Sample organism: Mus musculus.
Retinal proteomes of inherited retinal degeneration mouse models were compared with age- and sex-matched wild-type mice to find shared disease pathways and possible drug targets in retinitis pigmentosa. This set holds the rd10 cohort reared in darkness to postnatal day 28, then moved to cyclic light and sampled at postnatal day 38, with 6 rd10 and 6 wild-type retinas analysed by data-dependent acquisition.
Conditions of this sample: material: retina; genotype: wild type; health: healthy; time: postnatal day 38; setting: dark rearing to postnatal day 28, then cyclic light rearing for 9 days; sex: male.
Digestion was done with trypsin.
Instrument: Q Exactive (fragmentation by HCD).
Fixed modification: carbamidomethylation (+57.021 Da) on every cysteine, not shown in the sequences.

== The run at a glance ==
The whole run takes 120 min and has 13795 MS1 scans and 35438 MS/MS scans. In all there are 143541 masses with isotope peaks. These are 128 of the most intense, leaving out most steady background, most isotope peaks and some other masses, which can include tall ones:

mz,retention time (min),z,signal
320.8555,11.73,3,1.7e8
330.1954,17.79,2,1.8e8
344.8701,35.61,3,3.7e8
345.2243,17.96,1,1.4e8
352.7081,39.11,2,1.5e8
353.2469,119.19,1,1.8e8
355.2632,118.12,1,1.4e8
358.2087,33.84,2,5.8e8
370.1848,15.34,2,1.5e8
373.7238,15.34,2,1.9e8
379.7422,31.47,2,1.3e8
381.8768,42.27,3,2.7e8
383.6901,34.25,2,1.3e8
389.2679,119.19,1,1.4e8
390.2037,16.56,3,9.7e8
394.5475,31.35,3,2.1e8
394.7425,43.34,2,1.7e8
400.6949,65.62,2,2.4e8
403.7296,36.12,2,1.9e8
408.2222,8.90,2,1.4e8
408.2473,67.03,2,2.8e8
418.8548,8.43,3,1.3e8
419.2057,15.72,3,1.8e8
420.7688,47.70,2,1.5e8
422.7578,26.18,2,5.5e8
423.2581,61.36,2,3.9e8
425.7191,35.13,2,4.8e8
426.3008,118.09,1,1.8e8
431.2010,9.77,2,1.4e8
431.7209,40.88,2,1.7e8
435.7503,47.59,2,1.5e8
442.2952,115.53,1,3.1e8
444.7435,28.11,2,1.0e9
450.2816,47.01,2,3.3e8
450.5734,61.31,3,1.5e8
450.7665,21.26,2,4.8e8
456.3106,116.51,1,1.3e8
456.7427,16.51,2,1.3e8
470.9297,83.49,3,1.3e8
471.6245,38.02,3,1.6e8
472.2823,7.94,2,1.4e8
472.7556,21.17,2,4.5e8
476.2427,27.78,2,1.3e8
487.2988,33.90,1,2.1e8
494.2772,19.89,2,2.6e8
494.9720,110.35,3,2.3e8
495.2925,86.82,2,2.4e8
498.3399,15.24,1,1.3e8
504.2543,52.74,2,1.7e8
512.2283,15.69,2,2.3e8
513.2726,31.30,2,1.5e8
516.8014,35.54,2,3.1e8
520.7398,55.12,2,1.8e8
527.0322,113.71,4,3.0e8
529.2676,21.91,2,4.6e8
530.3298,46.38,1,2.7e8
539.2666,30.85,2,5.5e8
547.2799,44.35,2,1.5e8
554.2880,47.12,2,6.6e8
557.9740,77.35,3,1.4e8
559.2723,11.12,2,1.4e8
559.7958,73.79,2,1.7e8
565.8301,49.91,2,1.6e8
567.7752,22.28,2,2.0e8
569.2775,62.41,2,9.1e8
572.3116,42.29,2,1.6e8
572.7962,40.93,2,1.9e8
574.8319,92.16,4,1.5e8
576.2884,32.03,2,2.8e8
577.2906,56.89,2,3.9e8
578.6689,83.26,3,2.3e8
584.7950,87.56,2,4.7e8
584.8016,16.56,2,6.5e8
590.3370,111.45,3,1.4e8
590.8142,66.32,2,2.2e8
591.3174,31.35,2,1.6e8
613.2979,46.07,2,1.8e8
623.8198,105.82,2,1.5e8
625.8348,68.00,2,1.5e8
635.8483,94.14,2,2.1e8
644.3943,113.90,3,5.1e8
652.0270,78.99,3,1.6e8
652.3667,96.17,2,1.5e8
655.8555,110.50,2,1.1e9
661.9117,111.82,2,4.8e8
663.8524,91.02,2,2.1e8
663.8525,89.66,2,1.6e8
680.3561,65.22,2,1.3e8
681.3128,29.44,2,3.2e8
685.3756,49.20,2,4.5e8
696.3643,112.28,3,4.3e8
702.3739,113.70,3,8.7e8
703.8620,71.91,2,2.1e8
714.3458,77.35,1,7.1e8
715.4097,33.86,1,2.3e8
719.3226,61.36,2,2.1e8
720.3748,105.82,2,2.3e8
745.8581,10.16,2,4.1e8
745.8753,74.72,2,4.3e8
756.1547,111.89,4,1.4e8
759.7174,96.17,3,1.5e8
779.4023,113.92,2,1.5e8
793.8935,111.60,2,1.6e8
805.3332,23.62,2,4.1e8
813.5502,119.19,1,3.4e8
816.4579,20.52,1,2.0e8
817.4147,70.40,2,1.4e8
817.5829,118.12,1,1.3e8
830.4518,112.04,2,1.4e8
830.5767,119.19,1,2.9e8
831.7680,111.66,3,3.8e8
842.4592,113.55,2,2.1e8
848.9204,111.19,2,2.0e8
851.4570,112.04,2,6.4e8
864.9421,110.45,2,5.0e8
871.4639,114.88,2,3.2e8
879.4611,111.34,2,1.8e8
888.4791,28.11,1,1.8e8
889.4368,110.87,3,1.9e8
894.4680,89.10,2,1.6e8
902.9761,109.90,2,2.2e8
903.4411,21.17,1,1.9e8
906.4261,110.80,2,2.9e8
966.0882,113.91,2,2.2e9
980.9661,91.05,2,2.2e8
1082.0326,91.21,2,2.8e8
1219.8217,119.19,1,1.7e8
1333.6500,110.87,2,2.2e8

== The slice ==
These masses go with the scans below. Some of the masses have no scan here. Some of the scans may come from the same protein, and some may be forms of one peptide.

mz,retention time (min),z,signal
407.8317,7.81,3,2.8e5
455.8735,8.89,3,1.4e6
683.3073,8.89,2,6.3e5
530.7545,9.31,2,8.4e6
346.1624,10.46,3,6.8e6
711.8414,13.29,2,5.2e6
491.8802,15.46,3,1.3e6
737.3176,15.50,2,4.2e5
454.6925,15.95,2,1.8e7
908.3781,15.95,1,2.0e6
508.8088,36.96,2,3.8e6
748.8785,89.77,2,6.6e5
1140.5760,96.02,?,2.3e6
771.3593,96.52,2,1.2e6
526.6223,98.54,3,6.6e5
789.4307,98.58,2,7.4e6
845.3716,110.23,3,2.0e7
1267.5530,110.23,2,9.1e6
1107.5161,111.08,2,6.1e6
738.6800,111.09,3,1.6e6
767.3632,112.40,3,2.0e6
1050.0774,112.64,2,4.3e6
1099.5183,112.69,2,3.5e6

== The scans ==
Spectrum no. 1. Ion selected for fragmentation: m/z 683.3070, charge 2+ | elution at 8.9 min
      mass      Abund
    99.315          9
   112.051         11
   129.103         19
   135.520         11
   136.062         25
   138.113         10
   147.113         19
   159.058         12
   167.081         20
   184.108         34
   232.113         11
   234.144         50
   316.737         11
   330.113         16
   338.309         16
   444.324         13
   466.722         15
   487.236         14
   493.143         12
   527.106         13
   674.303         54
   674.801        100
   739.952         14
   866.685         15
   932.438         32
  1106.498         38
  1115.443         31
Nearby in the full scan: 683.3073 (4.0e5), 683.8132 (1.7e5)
Identified fragments:
147.113	y1 +K
234.144	y2 +S
932.438	y8
466.722	y8^2
1106.498	y10 +SS
129.103	y1-18
330.113	b3-17
1115.443	b10-17
232.113	a2
674.303	p-18^2
674.801	p-17^2
Likeliest peptide: QMSSPQSRDDSK
Est. probability: 0.90
Source protein: Phosducin (Pdc, Q9QW08)

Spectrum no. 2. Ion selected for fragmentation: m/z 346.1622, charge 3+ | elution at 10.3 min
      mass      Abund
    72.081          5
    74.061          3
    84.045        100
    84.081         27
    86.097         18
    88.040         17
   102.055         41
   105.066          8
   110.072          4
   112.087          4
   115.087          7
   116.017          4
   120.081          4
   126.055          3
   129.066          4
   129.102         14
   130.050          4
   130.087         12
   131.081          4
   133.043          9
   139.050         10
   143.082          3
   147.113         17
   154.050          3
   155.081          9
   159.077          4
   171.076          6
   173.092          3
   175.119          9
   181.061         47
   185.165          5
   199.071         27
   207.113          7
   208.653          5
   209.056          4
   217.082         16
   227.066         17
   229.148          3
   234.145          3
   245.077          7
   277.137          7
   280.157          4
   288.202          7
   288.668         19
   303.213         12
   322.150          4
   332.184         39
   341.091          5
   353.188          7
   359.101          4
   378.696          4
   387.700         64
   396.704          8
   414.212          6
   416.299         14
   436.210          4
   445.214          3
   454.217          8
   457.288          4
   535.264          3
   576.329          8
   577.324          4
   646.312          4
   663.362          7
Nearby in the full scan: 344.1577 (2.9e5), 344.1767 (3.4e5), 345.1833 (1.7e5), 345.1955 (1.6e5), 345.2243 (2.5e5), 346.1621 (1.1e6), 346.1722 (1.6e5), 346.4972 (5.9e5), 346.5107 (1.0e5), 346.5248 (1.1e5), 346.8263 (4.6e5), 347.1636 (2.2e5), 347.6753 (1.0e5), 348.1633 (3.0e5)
Identified fragments:
147.113	y1 +K
74.061	y1^2
303.213	y2 +R
416.299	y3 +L
208.653	y3^2
576.329	y4 +C
288.668	y4^2
663.362	y5 +S
332.184	y5^2
396.704	y6^2 +E
454.217	y7^2 +D
245.077	b2 +ED
129.102	y1-18
130.087	y1-17
280.157	y4-17^2
387.700	y6-18^2
445.214	y7-18^2
227.066	b2-18
102.055	a1
217.082	a2
84.045	imm E-18
84.081	imm K-17
86.097	imm L/I
88.040	imm D
112.087	imm R-17
133.043	imm C(cam)
Likeliest peptide: EDESCLRK
Est. probability: 0.99
Source protein: Phosducin (Pdc, Q9QW08)

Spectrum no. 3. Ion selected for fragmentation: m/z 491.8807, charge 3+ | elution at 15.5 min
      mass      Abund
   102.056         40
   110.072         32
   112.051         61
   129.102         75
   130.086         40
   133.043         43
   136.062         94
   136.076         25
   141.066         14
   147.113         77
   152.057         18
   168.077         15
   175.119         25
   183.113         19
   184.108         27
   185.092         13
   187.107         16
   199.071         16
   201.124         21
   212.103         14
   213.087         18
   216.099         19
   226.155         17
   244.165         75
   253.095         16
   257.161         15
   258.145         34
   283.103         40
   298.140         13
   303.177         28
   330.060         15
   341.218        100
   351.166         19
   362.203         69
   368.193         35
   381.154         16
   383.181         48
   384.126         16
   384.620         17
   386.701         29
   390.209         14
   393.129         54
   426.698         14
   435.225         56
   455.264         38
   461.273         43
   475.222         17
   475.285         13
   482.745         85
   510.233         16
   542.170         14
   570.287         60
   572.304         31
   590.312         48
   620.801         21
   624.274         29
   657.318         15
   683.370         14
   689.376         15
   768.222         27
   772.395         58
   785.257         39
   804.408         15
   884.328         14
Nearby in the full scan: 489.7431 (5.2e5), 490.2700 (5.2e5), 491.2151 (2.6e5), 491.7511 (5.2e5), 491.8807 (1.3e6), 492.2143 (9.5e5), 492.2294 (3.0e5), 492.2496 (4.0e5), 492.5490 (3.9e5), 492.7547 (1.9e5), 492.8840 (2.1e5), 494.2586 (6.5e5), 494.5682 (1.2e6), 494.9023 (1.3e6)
Identified fragments:
147.113	y1 +K
362.203	y3 +SQ
461.273	y4 +V
590.312	y5 +E
689.376	y6 +V
804.408	y7 +D
542.170	b4
785.257	b6 +QD
393.129	b6^2
884.328	b7 +V
129.102	y1-18
130.086	y1-17
257.161	y2-18
258.145	y2-17
572.304	y5-18
768.222	b6-17
384.126	b6-18^2
384.620	b6-17^2
133.043	a1
381.154	int. DHQ
102.056	imm E
110.072	imm H
Likeliest peptide: CEDHQDVEVSQK
Est. probability: 0.99
Source protein: LBH domain containing 1 (Lbhd1, A0A087WPA0)

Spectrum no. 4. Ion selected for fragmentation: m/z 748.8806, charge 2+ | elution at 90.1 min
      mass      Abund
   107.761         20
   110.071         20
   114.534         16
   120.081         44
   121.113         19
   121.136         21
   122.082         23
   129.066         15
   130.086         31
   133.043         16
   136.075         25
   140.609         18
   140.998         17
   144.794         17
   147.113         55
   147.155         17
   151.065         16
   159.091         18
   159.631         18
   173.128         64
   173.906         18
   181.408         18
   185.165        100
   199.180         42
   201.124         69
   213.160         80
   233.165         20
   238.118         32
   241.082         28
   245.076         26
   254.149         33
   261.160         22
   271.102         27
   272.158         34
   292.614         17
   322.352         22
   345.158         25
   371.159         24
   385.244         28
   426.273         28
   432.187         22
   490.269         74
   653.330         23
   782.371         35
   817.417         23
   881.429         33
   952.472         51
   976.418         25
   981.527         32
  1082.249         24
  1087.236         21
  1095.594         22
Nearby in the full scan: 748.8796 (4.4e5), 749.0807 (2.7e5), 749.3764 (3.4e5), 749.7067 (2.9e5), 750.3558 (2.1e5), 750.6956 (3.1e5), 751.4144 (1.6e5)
Identified fragments:
147.113	y1 +K
490.269	y4 +PM(ox)V
653.330	y5 +Y
782.371	y6 +E
881.429	y7 +V
952.472	y8 +A
201.124	b2 +SL
272.158	b3 +A
432.187	b4 +C
130.086	y1-17
254.149	b3-18
173.128	a2
345.158	int. LAC
133.043	imm C(cam)
136.075	imm Y
Likeliest peptide: SLACLAVEYPM(ox)VK
Est. probability: 0.75
Lower-ranked matches: SLACLAVEYP(ox)MVK (0.25)
Localization is not certain.
Source protein: Phosducin (Pdc, Q9QW08)

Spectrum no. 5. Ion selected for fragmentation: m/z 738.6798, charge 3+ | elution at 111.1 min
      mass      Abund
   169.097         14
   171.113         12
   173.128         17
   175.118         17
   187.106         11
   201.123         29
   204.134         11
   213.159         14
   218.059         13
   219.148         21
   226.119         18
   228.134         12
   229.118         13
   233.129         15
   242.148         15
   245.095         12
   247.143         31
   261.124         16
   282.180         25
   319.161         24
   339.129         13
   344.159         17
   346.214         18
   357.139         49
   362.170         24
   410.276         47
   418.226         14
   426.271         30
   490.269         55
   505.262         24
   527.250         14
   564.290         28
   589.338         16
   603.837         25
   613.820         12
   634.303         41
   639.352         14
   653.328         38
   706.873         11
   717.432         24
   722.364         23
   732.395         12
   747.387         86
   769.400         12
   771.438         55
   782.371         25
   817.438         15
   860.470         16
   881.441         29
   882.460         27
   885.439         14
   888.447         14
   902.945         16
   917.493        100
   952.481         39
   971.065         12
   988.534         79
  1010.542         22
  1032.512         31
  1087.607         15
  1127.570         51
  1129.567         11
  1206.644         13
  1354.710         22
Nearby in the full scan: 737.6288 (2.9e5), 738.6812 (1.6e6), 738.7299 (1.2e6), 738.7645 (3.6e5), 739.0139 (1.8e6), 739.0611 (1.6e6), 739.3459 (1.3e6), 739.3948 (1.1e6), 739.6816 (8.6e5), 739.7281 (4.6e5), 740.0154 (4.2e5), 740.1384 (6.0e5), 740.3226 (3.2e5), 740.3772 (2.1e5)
Identified fragments:
490.269	y4
653.328	y5 +Y
782.371	y6 +E
881.441	y7 +V
952.481	y8 +A
218.059	b2 +GC
426.271	y4-64
817.438	y7-64
Likeliest peptide: GCDALNSSLACLAVEYPM(ox)VK
Est. probability: 0.90
Source protein: Phosducin (Pdc, Q9QW08)
Apparently also in the isolation window: KPALPYTPGSDVAGIIESVGDK (3+, m/z 738.73): y3 319.161, b4 410.276, y4 418.226, y5 505.262, y6 634.303, y7 747.387, b7 771.438, y8 860.470, y9 917.493, y10 988.534, b11 1127.570

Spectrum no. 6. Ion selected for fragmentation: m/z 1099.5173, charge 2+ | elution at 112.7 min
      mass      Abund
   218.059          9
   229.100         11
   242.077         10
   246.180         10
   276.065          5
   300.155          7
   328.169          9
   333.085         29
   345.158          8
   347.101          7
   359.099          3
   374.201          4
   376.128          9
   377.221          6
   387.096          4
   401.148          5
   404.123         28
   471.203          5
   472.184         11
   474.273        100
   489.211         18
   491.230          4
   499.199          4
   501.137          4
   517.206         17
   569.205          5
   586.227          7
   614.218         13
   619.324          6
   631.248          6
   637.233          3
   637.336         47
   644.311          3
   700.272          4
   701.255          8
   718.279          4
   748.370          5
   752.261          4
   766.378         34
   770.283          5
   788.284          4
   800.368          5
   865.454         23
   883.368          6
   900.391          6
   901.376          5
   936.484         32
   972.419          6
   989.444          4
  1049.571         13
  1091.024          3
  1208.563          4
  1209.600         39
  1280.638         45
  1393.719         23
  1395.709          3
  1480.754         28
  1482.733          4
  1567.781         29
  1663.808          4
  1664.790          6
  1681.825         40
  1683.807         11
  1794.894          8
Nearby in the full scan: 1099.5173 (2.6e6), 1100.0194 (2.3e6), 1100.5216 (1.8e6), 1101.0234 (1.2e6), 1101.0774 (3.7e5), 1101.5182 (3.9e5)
Against scan 5, the neutral mass is about 16.00 Da lighter. Shared peaks include scan 5's b2. Shifted by that mass: that scan's y4 to 474.273, y5 to 637.336, y6 to 766.378, y7 to 865.454, y8 to 936.484.
Identified fragments:
246.180	y2 +VK
377.221	y3 +M
474.273	y4 +P
637.336	y5 +Y
766.378	y6 +E
865.454	y7 +V
936.484	y8 +A
1049.571	y9 +L
1209.600	y10 +C
1280.638	y11 +A
1393.719	y12 +L
1480.754	y13 +S
1567.781	y14 +S
1681.825	y15 +N
1794.894	y16 +L
218.059	b2 +GC
333.085	b3 +D
404.123	b4 +A
517.206	b5 +L
631.248	b6 +N
718.279	b7 +S
748.370	y6-18
1663.808	y15-18
1664.790	y15-17
499.199	b5-18
614.218	b6-17
700.272	b7-18
701.255	b7-17
788.284	b8-17
900.391	b9-18
901.376	b9-17
376.128	a4
489.211	a5
229.100	int. PM
276.065	int. CD
300.155	int. DAL
328.169	int. PMV
345.158	int. LAC
347.101	int. CDA
491.230	int. YPMV
Likeliest peptide: GCDALNSSLACLAVEYPMVK
Est. probability: 0.99
Source protein: Phosducin (Pdc, Q9QW08)

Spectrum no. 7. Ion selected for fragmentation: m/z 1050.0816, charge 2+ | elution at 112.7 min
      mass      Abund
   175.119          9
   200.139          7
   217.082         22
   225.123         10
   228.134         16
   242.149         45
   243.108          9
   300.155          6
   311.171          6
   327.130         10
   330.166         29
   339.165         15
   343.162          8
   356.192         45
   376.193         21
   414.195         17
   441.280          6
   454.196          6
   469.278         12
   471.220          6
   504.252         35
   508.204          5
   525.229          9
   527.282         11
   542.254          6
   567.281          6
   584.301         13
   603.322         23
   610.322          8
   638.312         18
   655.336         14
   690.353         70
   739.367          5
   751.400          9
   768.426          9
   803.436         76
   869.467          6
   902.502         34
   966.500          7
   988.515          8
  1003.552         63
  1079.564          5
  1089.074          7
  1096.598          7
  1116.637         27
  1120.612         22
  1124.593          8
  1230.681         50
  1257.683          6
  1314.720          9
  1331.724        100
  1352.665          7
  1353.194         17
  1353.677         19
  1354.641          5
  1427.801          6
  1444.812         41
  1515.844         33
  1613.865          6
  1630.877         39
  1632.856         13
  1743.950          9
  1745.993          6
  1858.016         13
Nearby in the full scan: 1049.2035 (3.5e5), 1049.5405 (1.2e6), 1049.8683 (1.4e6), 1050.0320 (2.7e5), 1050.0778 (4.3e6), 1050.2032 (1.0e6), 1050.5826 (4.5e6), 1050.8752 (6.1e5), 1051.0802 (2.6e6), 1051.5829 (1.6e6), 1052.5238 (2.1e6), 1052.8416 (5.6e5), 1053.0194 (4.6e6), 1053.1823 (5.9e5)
Identified fragments:
175.119	y1 +R
376.193	y3 +SN
504.252	y4 +Q
603.322	y5 +V
690.353	y6 +S
803.436	y7 +L
902.502	y8 +V
1003.552	y9 +T
1116.637	y10 +L
1230.681	y11 +N
1331.724	y12 +T
1444.812	y13 +L
1515.844	y14 +A
1630.877	y15 +D
1743.950	y16 +L
1858.016	y17 +N
242.149	b2 +LQ
356.192	b3 +N
469.278	b4 +L
584.301	b5 +D
655.336	b6 +A
768.426	b7 +L
869.467	b8 +T
1096.598	b10 +NL
225.123	b2-17
339.165	b3-17
567.281	b5-17
638.312	b6-17
751.400	b7-17
1079.564	b10-17
441.280	a4
200.139	int. NL-28
228.134	int. NL
243.108	int. QN
300.155	int. LDA
343.162	int. NLD
414.195	int. NLDA
471.220	int. QNLD
Likeliest peptide: LQNLDALTNLTVLSVQSNR
Est. probability: 0.99
Source protein: Protein phosphatase 1 regulatory subunit 7 (Ppp1r7, Q3UM45)

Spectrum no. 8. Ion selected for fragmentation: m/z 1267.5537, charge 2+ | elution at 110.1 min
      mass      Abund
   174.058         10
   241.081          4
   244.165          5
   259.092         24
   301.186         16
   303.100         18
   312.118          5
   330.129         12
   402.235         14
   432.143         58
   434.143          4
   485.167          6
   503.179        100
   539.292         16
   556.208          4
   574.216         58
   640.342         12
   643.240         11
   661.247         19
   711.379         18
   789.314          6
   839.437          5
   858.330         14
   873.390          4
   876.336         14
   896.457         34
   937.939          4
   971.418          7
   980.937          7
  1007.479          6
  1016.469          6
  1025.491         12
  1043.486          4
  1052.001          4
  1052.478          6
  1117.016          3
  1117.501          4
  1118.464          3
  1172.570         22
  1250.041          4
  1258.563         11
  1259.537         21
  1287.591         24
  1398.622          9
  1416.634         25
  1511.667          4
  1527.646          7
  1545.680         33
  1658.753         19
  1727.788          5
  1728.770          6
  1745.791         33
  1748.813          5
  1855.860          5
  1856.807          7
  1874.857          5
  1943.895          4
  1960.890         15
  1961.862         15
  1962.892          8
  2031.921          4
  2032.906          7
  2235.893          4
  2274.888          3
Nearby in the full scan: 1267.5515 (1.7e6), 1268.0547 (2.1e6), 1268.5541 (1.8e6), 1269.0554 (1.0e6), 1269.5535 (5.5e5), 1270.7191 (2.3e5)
Identified fragments:
244.165	y2 +PK
301.186	y3 +G
402.235	y4 +T
539.292	y5 +H
640.342	y6 +T
711.379	y7 +A
839.437	y8 +Q
896.457	y9 +G
1025.491	y10 +E
1172.570	y11 +F
1287.591	y12 +D
1416.634	y13 +E
1545.680	y14 +E
1658.753	y15 +L
1745.791	y16 +S
873.390	y16^2
1960.890	y18 +SQ
980.937	y18^2
2031.921	y19 +A
1016.469	y19^2
174.058	b1 +(ac)-M
303.100	b2 +E
432.143	b3 +E
503.179	b4 +A
574.216	b5 +A
661.247	b6 +S
789.314	b7 +Q
876.336	b8 +S
1118.464	b10 +LE
1007.479	y10-18
1398.622	y13-18
1727.788	y16-18
1728.770	y16-17
1855.860	y17-18
1856.807	y17-17
485.167	b4-18
556.208	b5-18
643.240	b6-18
858.330	b8-18
971.418	b9-18
241.081	int. EE-18
259.092	int. EE
312.118	int. EEA-18
330.129	int. EEA
Likeliest peptide: (ac)-MEEAASQSLEEDFEGQATHTGPK
Est. probability: 0.99
Source protein: Phosducin (Pdc, Q9QW08)

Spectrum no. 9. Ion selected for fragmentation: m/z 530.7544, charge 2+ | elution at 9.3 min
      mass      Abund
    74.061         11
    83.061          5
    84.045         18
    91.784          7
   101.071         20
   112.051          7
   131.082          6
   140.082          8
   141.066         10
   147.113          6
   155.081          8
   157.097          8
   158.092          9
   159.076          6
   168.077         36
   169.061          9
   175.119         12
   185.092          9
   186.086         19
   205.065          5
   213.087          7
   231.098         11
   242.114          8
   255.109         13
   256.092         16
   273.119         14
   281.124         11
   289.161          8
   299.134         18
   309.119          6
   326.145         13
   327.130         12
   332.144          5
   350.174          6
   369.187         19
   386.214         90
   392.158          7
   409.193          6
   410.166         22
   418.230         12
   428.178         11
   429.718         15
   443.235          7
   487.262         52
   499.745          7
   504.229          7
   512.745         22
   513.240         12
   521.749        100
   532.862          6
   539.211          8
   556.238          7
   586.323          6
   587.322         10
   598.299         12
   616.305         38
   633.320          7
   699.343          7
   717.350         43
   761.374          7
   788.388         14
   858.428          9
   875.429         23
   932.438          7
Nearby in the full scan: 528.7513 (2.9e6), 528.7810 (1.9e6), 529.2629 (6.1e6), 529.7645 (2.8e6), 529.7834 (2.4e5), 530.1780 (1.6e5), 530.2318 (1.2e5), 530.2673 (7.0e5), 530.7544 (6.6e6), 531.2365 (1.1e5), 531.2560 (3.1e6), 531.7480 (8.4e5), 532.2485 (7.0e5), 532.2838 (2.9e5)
Identified fragments:
175.119	y1 +R
289.161	y3 +GG
386.214	y4 +P
487.262	y5 +T
616.305	y6 +E
717.350	y7 +T
788.388	y8 +A
875.429	y9 +S
932.438	y10 +G
186.086	b2 +QG
273.119	b3 +S
369.187	y4-17
598.299	y6-18
699.343	y7-18
350.174	y7-18^2
168.077	b2-18
169.061	b2-17
255.109	b3-18
256.092	b3-17
326.145	b4-18
327.130	b4-17
428.178	b5-17
556.238	b6-18
101.071	a1
158.092	a2
521.749	p-18^2
131.082	int. SA-28
141.066	int. SA-18
155.081	int. PG
159.076	int. SA
213.087	int. TE-18
231.098	int. TE
332.144	int. TET
74.061	imm T
84.045	imm E-18
Likeliest peptide: QGSATETPGGR
Est. probability: 0.99
Source protein: LBH domain containing 1 (Lbhd1, A0A087WPA0)

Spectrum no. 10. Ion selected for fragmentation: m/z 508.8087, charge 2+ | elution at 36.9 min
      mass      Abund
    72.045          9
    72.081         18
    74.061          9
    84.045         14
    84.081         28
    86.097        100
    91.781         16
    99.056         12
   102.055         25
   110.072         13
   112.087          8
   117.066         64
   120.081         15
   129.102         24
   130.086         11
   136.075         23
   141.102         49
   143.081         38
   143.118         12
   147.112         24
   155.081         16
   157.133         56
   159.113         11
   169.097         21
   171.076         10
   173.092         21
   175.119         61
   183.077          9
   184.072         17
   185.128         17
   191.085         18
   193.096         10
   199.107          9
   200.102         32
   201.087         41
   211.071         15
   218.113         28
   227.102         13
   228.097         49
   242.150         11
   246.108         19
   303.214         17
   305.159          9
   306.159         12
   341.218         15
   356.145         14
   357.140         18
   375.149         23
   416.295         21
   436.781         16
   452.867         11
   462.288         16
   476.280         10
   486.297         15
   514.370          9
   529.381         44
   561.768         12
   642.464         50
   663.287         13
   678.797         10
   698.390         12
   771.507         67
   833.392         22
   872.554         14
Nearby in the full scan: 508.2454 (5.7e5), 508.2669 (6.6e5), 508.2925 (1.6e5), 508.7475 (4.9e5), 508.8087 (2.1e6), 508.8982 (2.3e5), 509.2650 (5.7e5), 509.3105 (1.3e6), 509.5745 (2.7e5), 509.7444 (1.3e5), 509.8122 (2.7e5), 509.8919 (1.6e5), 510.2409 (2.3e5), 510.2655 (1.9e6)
Identified fragments:
175.119	y1 +R
416.295	y3 +KI
529.381	y4 +L
642.464	y5 +L
375.149	b4
357.140	b4-18
74.061	imm T
84.081	imm K-17
86.097	imm L/I
112.087	imm R-17
Likeliest peptide: DTASLLKIR
Est. probability: 0.95
Source protein: Ankyrin repeat domain-containing protein 26 (Ankrd26, Q811D2)

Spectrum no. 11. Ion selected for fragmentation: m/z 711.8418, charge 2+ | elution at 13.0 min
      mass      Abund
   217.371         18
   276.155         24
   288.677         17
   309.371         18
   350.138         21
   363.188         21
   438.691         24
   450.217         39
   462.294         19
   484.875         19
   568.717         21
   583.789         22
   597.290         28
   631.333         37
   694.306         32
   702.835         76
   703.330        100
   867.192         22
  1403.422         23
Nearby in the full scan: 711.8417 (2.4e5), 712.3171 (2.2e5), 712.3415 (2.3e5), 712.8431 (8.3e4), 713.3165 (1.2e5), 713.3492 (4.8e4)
Identified fragments: no ion series assigned
Likeliest peptide: none found

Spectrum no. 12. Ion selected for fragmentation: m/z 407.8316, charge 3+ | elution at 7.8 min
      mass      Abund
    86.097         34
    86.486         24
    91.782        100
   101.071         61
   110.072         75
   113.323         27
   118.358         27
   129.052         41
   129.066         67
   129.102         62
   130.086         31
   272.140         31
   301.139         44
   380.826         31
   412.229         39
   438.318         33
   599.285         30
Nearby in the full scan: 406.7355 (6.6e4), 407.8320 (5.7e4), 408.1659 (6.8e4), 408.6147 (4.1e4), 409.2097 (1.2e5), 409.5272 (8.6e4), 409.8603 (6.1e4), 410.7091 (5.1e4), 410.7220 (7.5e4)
Identified fragments:
412.229	y3 +HQK
272.140	y4^2 +M
129.102	y1-18
130.086	y1-17
101.071	a1
110.072	imm H
Likeliest peptide: QCM(ox)QDMHQK
Est. probability: 0.65
Lower-ranked matches: QCMQDM(ox)HQK (0.20)
Localization is not certain.
Source protein: Phosducin (Pdc, Q9QW08)

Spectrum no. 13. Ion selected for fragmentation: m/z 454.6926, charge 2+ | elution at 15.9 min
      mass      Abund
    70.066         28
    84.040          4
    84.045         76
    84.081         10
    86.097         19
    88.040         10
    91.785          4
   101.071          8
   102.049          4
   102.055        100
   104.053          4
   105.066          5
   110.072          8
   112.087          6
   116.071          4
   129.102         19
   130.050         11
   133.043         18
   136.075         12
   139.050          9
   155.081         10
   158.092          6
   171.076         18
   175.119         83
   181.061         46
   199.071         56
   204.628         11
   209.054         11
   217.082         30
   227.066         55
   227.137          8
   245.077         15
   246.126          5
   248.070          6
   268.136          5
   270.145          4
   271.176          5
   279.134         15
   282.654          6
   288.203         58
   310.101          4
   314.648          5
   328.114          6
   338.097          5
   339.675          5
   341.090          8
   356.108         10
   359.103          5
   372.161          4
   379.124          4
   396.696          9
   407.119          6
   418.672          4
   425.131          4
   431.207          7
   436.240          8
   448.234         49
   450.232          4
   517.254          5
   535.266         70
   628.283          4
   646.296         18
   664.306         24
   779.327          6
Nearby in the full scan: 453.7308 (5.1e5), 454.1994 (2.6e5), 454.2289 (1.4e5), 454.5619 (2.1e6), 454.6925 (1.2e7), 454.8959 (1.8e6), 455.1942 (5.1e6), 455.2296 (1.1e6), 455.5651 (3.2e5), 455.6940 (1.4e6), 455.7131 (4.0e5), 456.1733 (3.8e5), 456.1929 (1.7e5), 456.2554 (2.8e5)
Compared with scan 2, the neutral mass is about 128.09 Da lighter. Recurring here: scan 2's b2. Moved by the same mass, divided by the ion's charge: that scan's y2 to 175.119 (y1 here), y3 to 288.203 (y2 here), y4 to 448.234 (y3 here), y5 to 535.266 (y4 here), y5^2 to 268.136 (y4^2 here).
Identified fragments:
175.119	y1 +R
288.203	y2 +L
448.234	y3 +C
535.266	y4 +S
268.136	y4^2
664.306	y5 +E
779.327	y6 +D
245.077	b2 +ED
158.092	y1-17
271.176	y2-17
431.207	y3-17
517.254	y4-18
646.296	y5-18
227.066	b2-18
356.108	b3-18
102.055	a1
217.082	a2
248.070	int. SC
84.045	imm E-18
86.097	imm L/I
88.040	imm D
112.087	imm R-17
133.043	imm C(cam)
Likeliest peptide: EDESCLR
Est. probability: 0.99
Source protein: Phosducin (Pdc, Q9QW08)

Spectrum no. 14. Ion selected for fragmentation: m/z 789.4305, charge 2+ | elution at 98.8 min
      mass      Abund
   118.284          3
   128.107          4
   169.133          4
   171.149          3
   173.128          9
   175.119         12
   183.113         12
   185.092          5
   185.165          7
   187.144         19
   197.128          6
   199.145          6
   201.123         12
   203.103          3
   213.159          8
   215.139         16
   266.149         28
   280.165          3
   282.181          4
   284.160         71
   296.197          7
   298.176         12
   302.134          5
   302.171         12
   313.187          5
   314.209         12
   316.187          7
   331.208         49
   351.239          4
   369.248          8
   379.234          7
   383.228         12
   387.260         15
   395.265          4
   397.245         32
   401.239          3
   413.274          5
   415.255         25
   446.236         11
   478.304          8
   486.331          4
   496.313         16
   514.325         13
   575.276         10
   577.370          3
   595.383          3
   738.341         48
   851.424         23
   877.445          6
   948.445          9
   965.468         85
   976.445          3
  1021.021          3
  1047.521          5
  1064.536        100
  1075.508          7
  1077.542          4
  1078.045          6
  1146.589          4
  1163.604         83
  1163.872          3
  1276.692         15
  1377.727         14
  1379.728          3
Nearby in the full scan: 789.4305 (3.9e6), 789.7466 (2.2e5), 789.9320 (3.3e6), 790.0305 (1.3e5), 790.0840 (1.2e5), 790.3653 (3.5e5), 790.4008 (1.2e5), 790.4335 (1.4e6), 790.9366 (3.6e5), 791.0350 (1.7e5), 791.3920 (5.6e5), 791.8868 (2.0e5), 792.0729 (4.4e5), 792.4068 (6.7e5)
Identified fragments:
175.119	y1 +R
331.208	y3 +GV
446.236	y4 +D
575.276	y5 +E
738.341	y6 +Y
851.424	y7 +I
965.468	y8 +N
1064.536	y9 +V
1163.604	y10 +V
1276.692	y11 +I
1377.727	y12 +T
201.123	b2 +VT
302.171	b3 +T
415.255	b4 +I
514.325	b5 +V
948.445	y8-17
1146.589	y10-17
183.113	b2-18
284.160	b3-18
397.245	b4-18
496.313	b5-18
595.383	b6-18
173.128	a2
387.260	a4
486.331	a5
171.149	int. VV-28
185.092	int. TT-18
185.165	int. IV-28
187.144	int. TI-28
197.128	int. TI-18
199.145	int. VV
203.103	int. TT
213.159	int. IV
215.139	int. TI
296.197	int. TIV-18
298.176	int. TTI-18
313.187	int. VVN
314.209	int. TIV
316.187	int. TTI
413.274	int. TIVV
Likeliest peptide: VTTIVVNIYEDGVR
Est. probability: 0.99
Source protein: Phosducin (Pdc, Q9QW08)

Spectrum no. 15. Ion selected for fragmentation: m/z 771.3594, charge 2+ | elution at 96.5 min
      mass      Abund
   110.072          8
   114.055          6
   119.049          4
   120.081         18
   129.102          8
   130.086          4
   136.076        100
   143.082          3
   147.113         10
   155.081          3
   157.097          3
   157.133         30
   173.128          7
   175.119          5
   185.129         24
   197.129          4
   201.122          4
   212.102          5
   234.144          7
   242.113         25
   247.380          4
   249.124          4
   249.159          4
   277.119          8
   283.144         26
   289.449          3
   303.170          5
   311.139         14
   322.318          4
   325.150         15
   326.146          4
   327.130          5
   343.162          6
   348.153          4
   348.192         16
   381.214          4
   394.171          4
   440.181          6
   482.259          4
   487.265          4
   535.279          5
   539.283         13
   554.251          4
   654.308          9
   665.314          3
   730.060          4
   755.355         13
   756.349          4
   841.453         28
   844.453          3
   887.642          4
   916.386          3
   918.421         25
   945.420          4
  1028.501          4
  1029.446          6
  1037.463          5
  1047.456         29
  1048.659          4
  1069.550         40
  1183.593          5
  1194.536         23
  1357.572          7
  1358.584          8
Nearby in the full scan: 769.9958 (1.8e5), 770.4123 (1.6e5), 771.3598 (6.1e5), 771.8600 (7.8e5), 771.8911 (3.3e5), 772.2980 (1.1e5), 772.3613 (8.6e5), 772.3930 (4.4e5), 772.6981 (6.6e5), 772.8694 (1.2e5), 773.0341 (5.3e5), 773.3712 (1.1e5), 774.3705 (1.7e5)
Identified fragments:
147.113	y1 +K
234.144	y2 +S
381.214	y3 +F
482.259	y4 +T
539.283	y5 +G
654.308	y6 +D
755.355	y7 +T
918.421	y8 +Y
1047.456	y9 +E
1194.536	y10 +F
185.129	b2 +AL
348.192	b3 +Y
129.102	y1-18
130.086	y1-17
1029.446	y9-18
157.133	a2
249.124	int. TF
277.119	int. FE
283.144	int. YF-28
311.139	int. YF
440.181	int. YFE
120.081	imm F
136.076	imm Y
Likeliest peptide: ALYFEYTDGTFSK
Est. probability: 0.99
Source protein: Ceruloplasmin (Cp, Q61147)

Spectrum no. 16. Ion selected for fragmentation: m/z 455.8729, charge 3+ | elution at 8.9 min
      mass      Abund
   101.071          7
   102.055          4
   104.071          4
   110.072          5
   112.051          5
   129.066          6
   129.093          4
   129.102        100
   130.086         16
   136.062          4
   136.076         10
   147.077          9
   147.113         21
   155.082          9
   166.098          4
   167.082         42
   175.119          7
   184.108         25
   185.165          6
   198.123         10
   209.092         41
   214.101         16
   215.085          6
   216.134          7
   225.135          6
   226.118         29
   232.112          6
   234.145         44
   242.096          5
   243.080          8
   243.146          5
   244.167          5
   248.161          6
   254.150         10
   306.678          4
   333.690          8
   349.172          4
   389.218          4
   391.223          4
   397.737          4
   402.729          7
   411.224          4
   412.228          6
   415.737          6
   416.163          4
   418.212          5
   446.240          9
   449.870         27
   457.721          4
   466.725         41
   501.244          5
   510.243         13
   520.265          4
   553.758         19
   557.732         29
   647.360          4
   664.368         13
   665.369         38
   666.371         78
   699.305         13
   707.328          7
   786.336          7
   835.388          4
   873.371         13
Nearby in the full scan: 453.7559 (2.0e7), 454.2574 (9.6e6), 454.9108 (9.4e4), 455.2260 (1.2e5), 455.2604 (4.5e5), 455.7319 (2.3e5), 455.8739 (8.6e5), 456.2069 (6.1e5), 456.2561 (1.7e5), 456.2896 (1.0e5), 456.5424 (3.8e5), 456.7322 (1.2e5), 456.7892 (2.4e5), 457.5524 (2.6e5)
Same neutral mass as scan 1, at another charge and at about the same time. Shared peaks include scan 1's y1, y2 and y8^2.
Identified fragments:
147.113	y1 +K
234.145	y2 +S
349.172	y3 +D
707.328	y6 +SRD
835.388	y7 +Q
466.725	y8^2 +P
510.243	y9^2 +S
553.758	y10^2 +S
129.102	y1-18
130.086	y1-17
216.134	y2-18
457.721	y8-18^2
242.096	b2-18
243.080	b2-17
416.163	b4-18
557.732	b10-18^2
101.071	a1
232.112	a2
449.870	p-18^3
699.305	int. PQSRDD
Likeliest peptide: QMSSPQSRDDSK
Est. probability: 0.99
Source protein: Phosducin (Pdc, Q9QW08)

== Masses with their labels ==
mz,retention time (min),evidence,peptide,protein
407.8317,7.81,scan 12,QCM(ox)QDMHQK (site uncertain),Pdc
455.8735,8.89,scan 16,QMSSPQSRDDSK,Pdc
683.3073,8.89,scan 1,QMSSPQSRDDSK,Pdc
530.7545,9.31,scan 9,QGSATETPGGR,Lbhd1
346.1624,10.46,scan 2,EDESCLRK,Pdc
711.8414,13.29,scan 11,unassigned,-
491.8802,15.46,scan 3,CEDHQDVEVSQK,Lbhd1
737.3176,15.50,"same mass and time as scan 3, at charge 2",CEDHQDVEVSQK,Lbhd1
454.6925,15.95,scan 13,EDESCLR,Pdc
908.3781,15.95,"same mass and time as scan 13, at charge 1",EDESCLR,Pdc
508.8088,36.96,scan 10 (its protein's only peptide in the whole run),DTASLLKIR,Ankrd26 (rests on one peptide)
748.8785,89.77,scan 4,SLACLAVEYPM(ox)VK (site uncertain),Pdc
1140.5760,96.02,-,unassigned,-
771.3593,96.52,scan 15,ALYFEYTDGTFSK,Cp
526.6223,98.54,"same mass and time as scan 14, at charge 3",VTTIVVNIYEDGVR,Pdc
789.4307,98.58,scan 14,VTTIVVNIYEDGVR,Pdc
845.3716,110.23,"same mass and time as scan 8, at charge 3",(ac)-MEEAASQSLEEDFEGQATHTGPK,Pdc
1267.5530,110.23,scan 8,(ac)-MEEAASQSLEEDFEGQATHTGPK,Pdc
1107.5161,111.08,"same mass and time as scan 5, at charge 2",GCDALNSSLACLAVEYPM(ox)VK,Pdc
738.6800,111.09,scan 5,GCDALNSSLACLAVEYPM(ox)VK,Pdc
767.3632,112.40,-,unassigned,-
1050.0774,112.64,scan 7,LQNLDALTNLTVLSVQSNR,Ppp1r7
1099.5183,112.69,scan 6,GCDALNSSLACLAVEYPMVK,Pdc

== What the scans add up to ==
- Scans 1, 2, 4, 5, 6, 8, 12, 13, 14 and 16: 8 peptides of Phosducin (Pdc, Q9QW08). These scans cover residues 1-23, 52-63, 83-90, 94-102 and 131-164 of its 244 residues.
- Scans 3 and 9: 2 peptides of LBH domain containing 1 (Lbhd1, A0A087WPA0). These scans cover residues 43-54 and 190-200 of its 259 residues.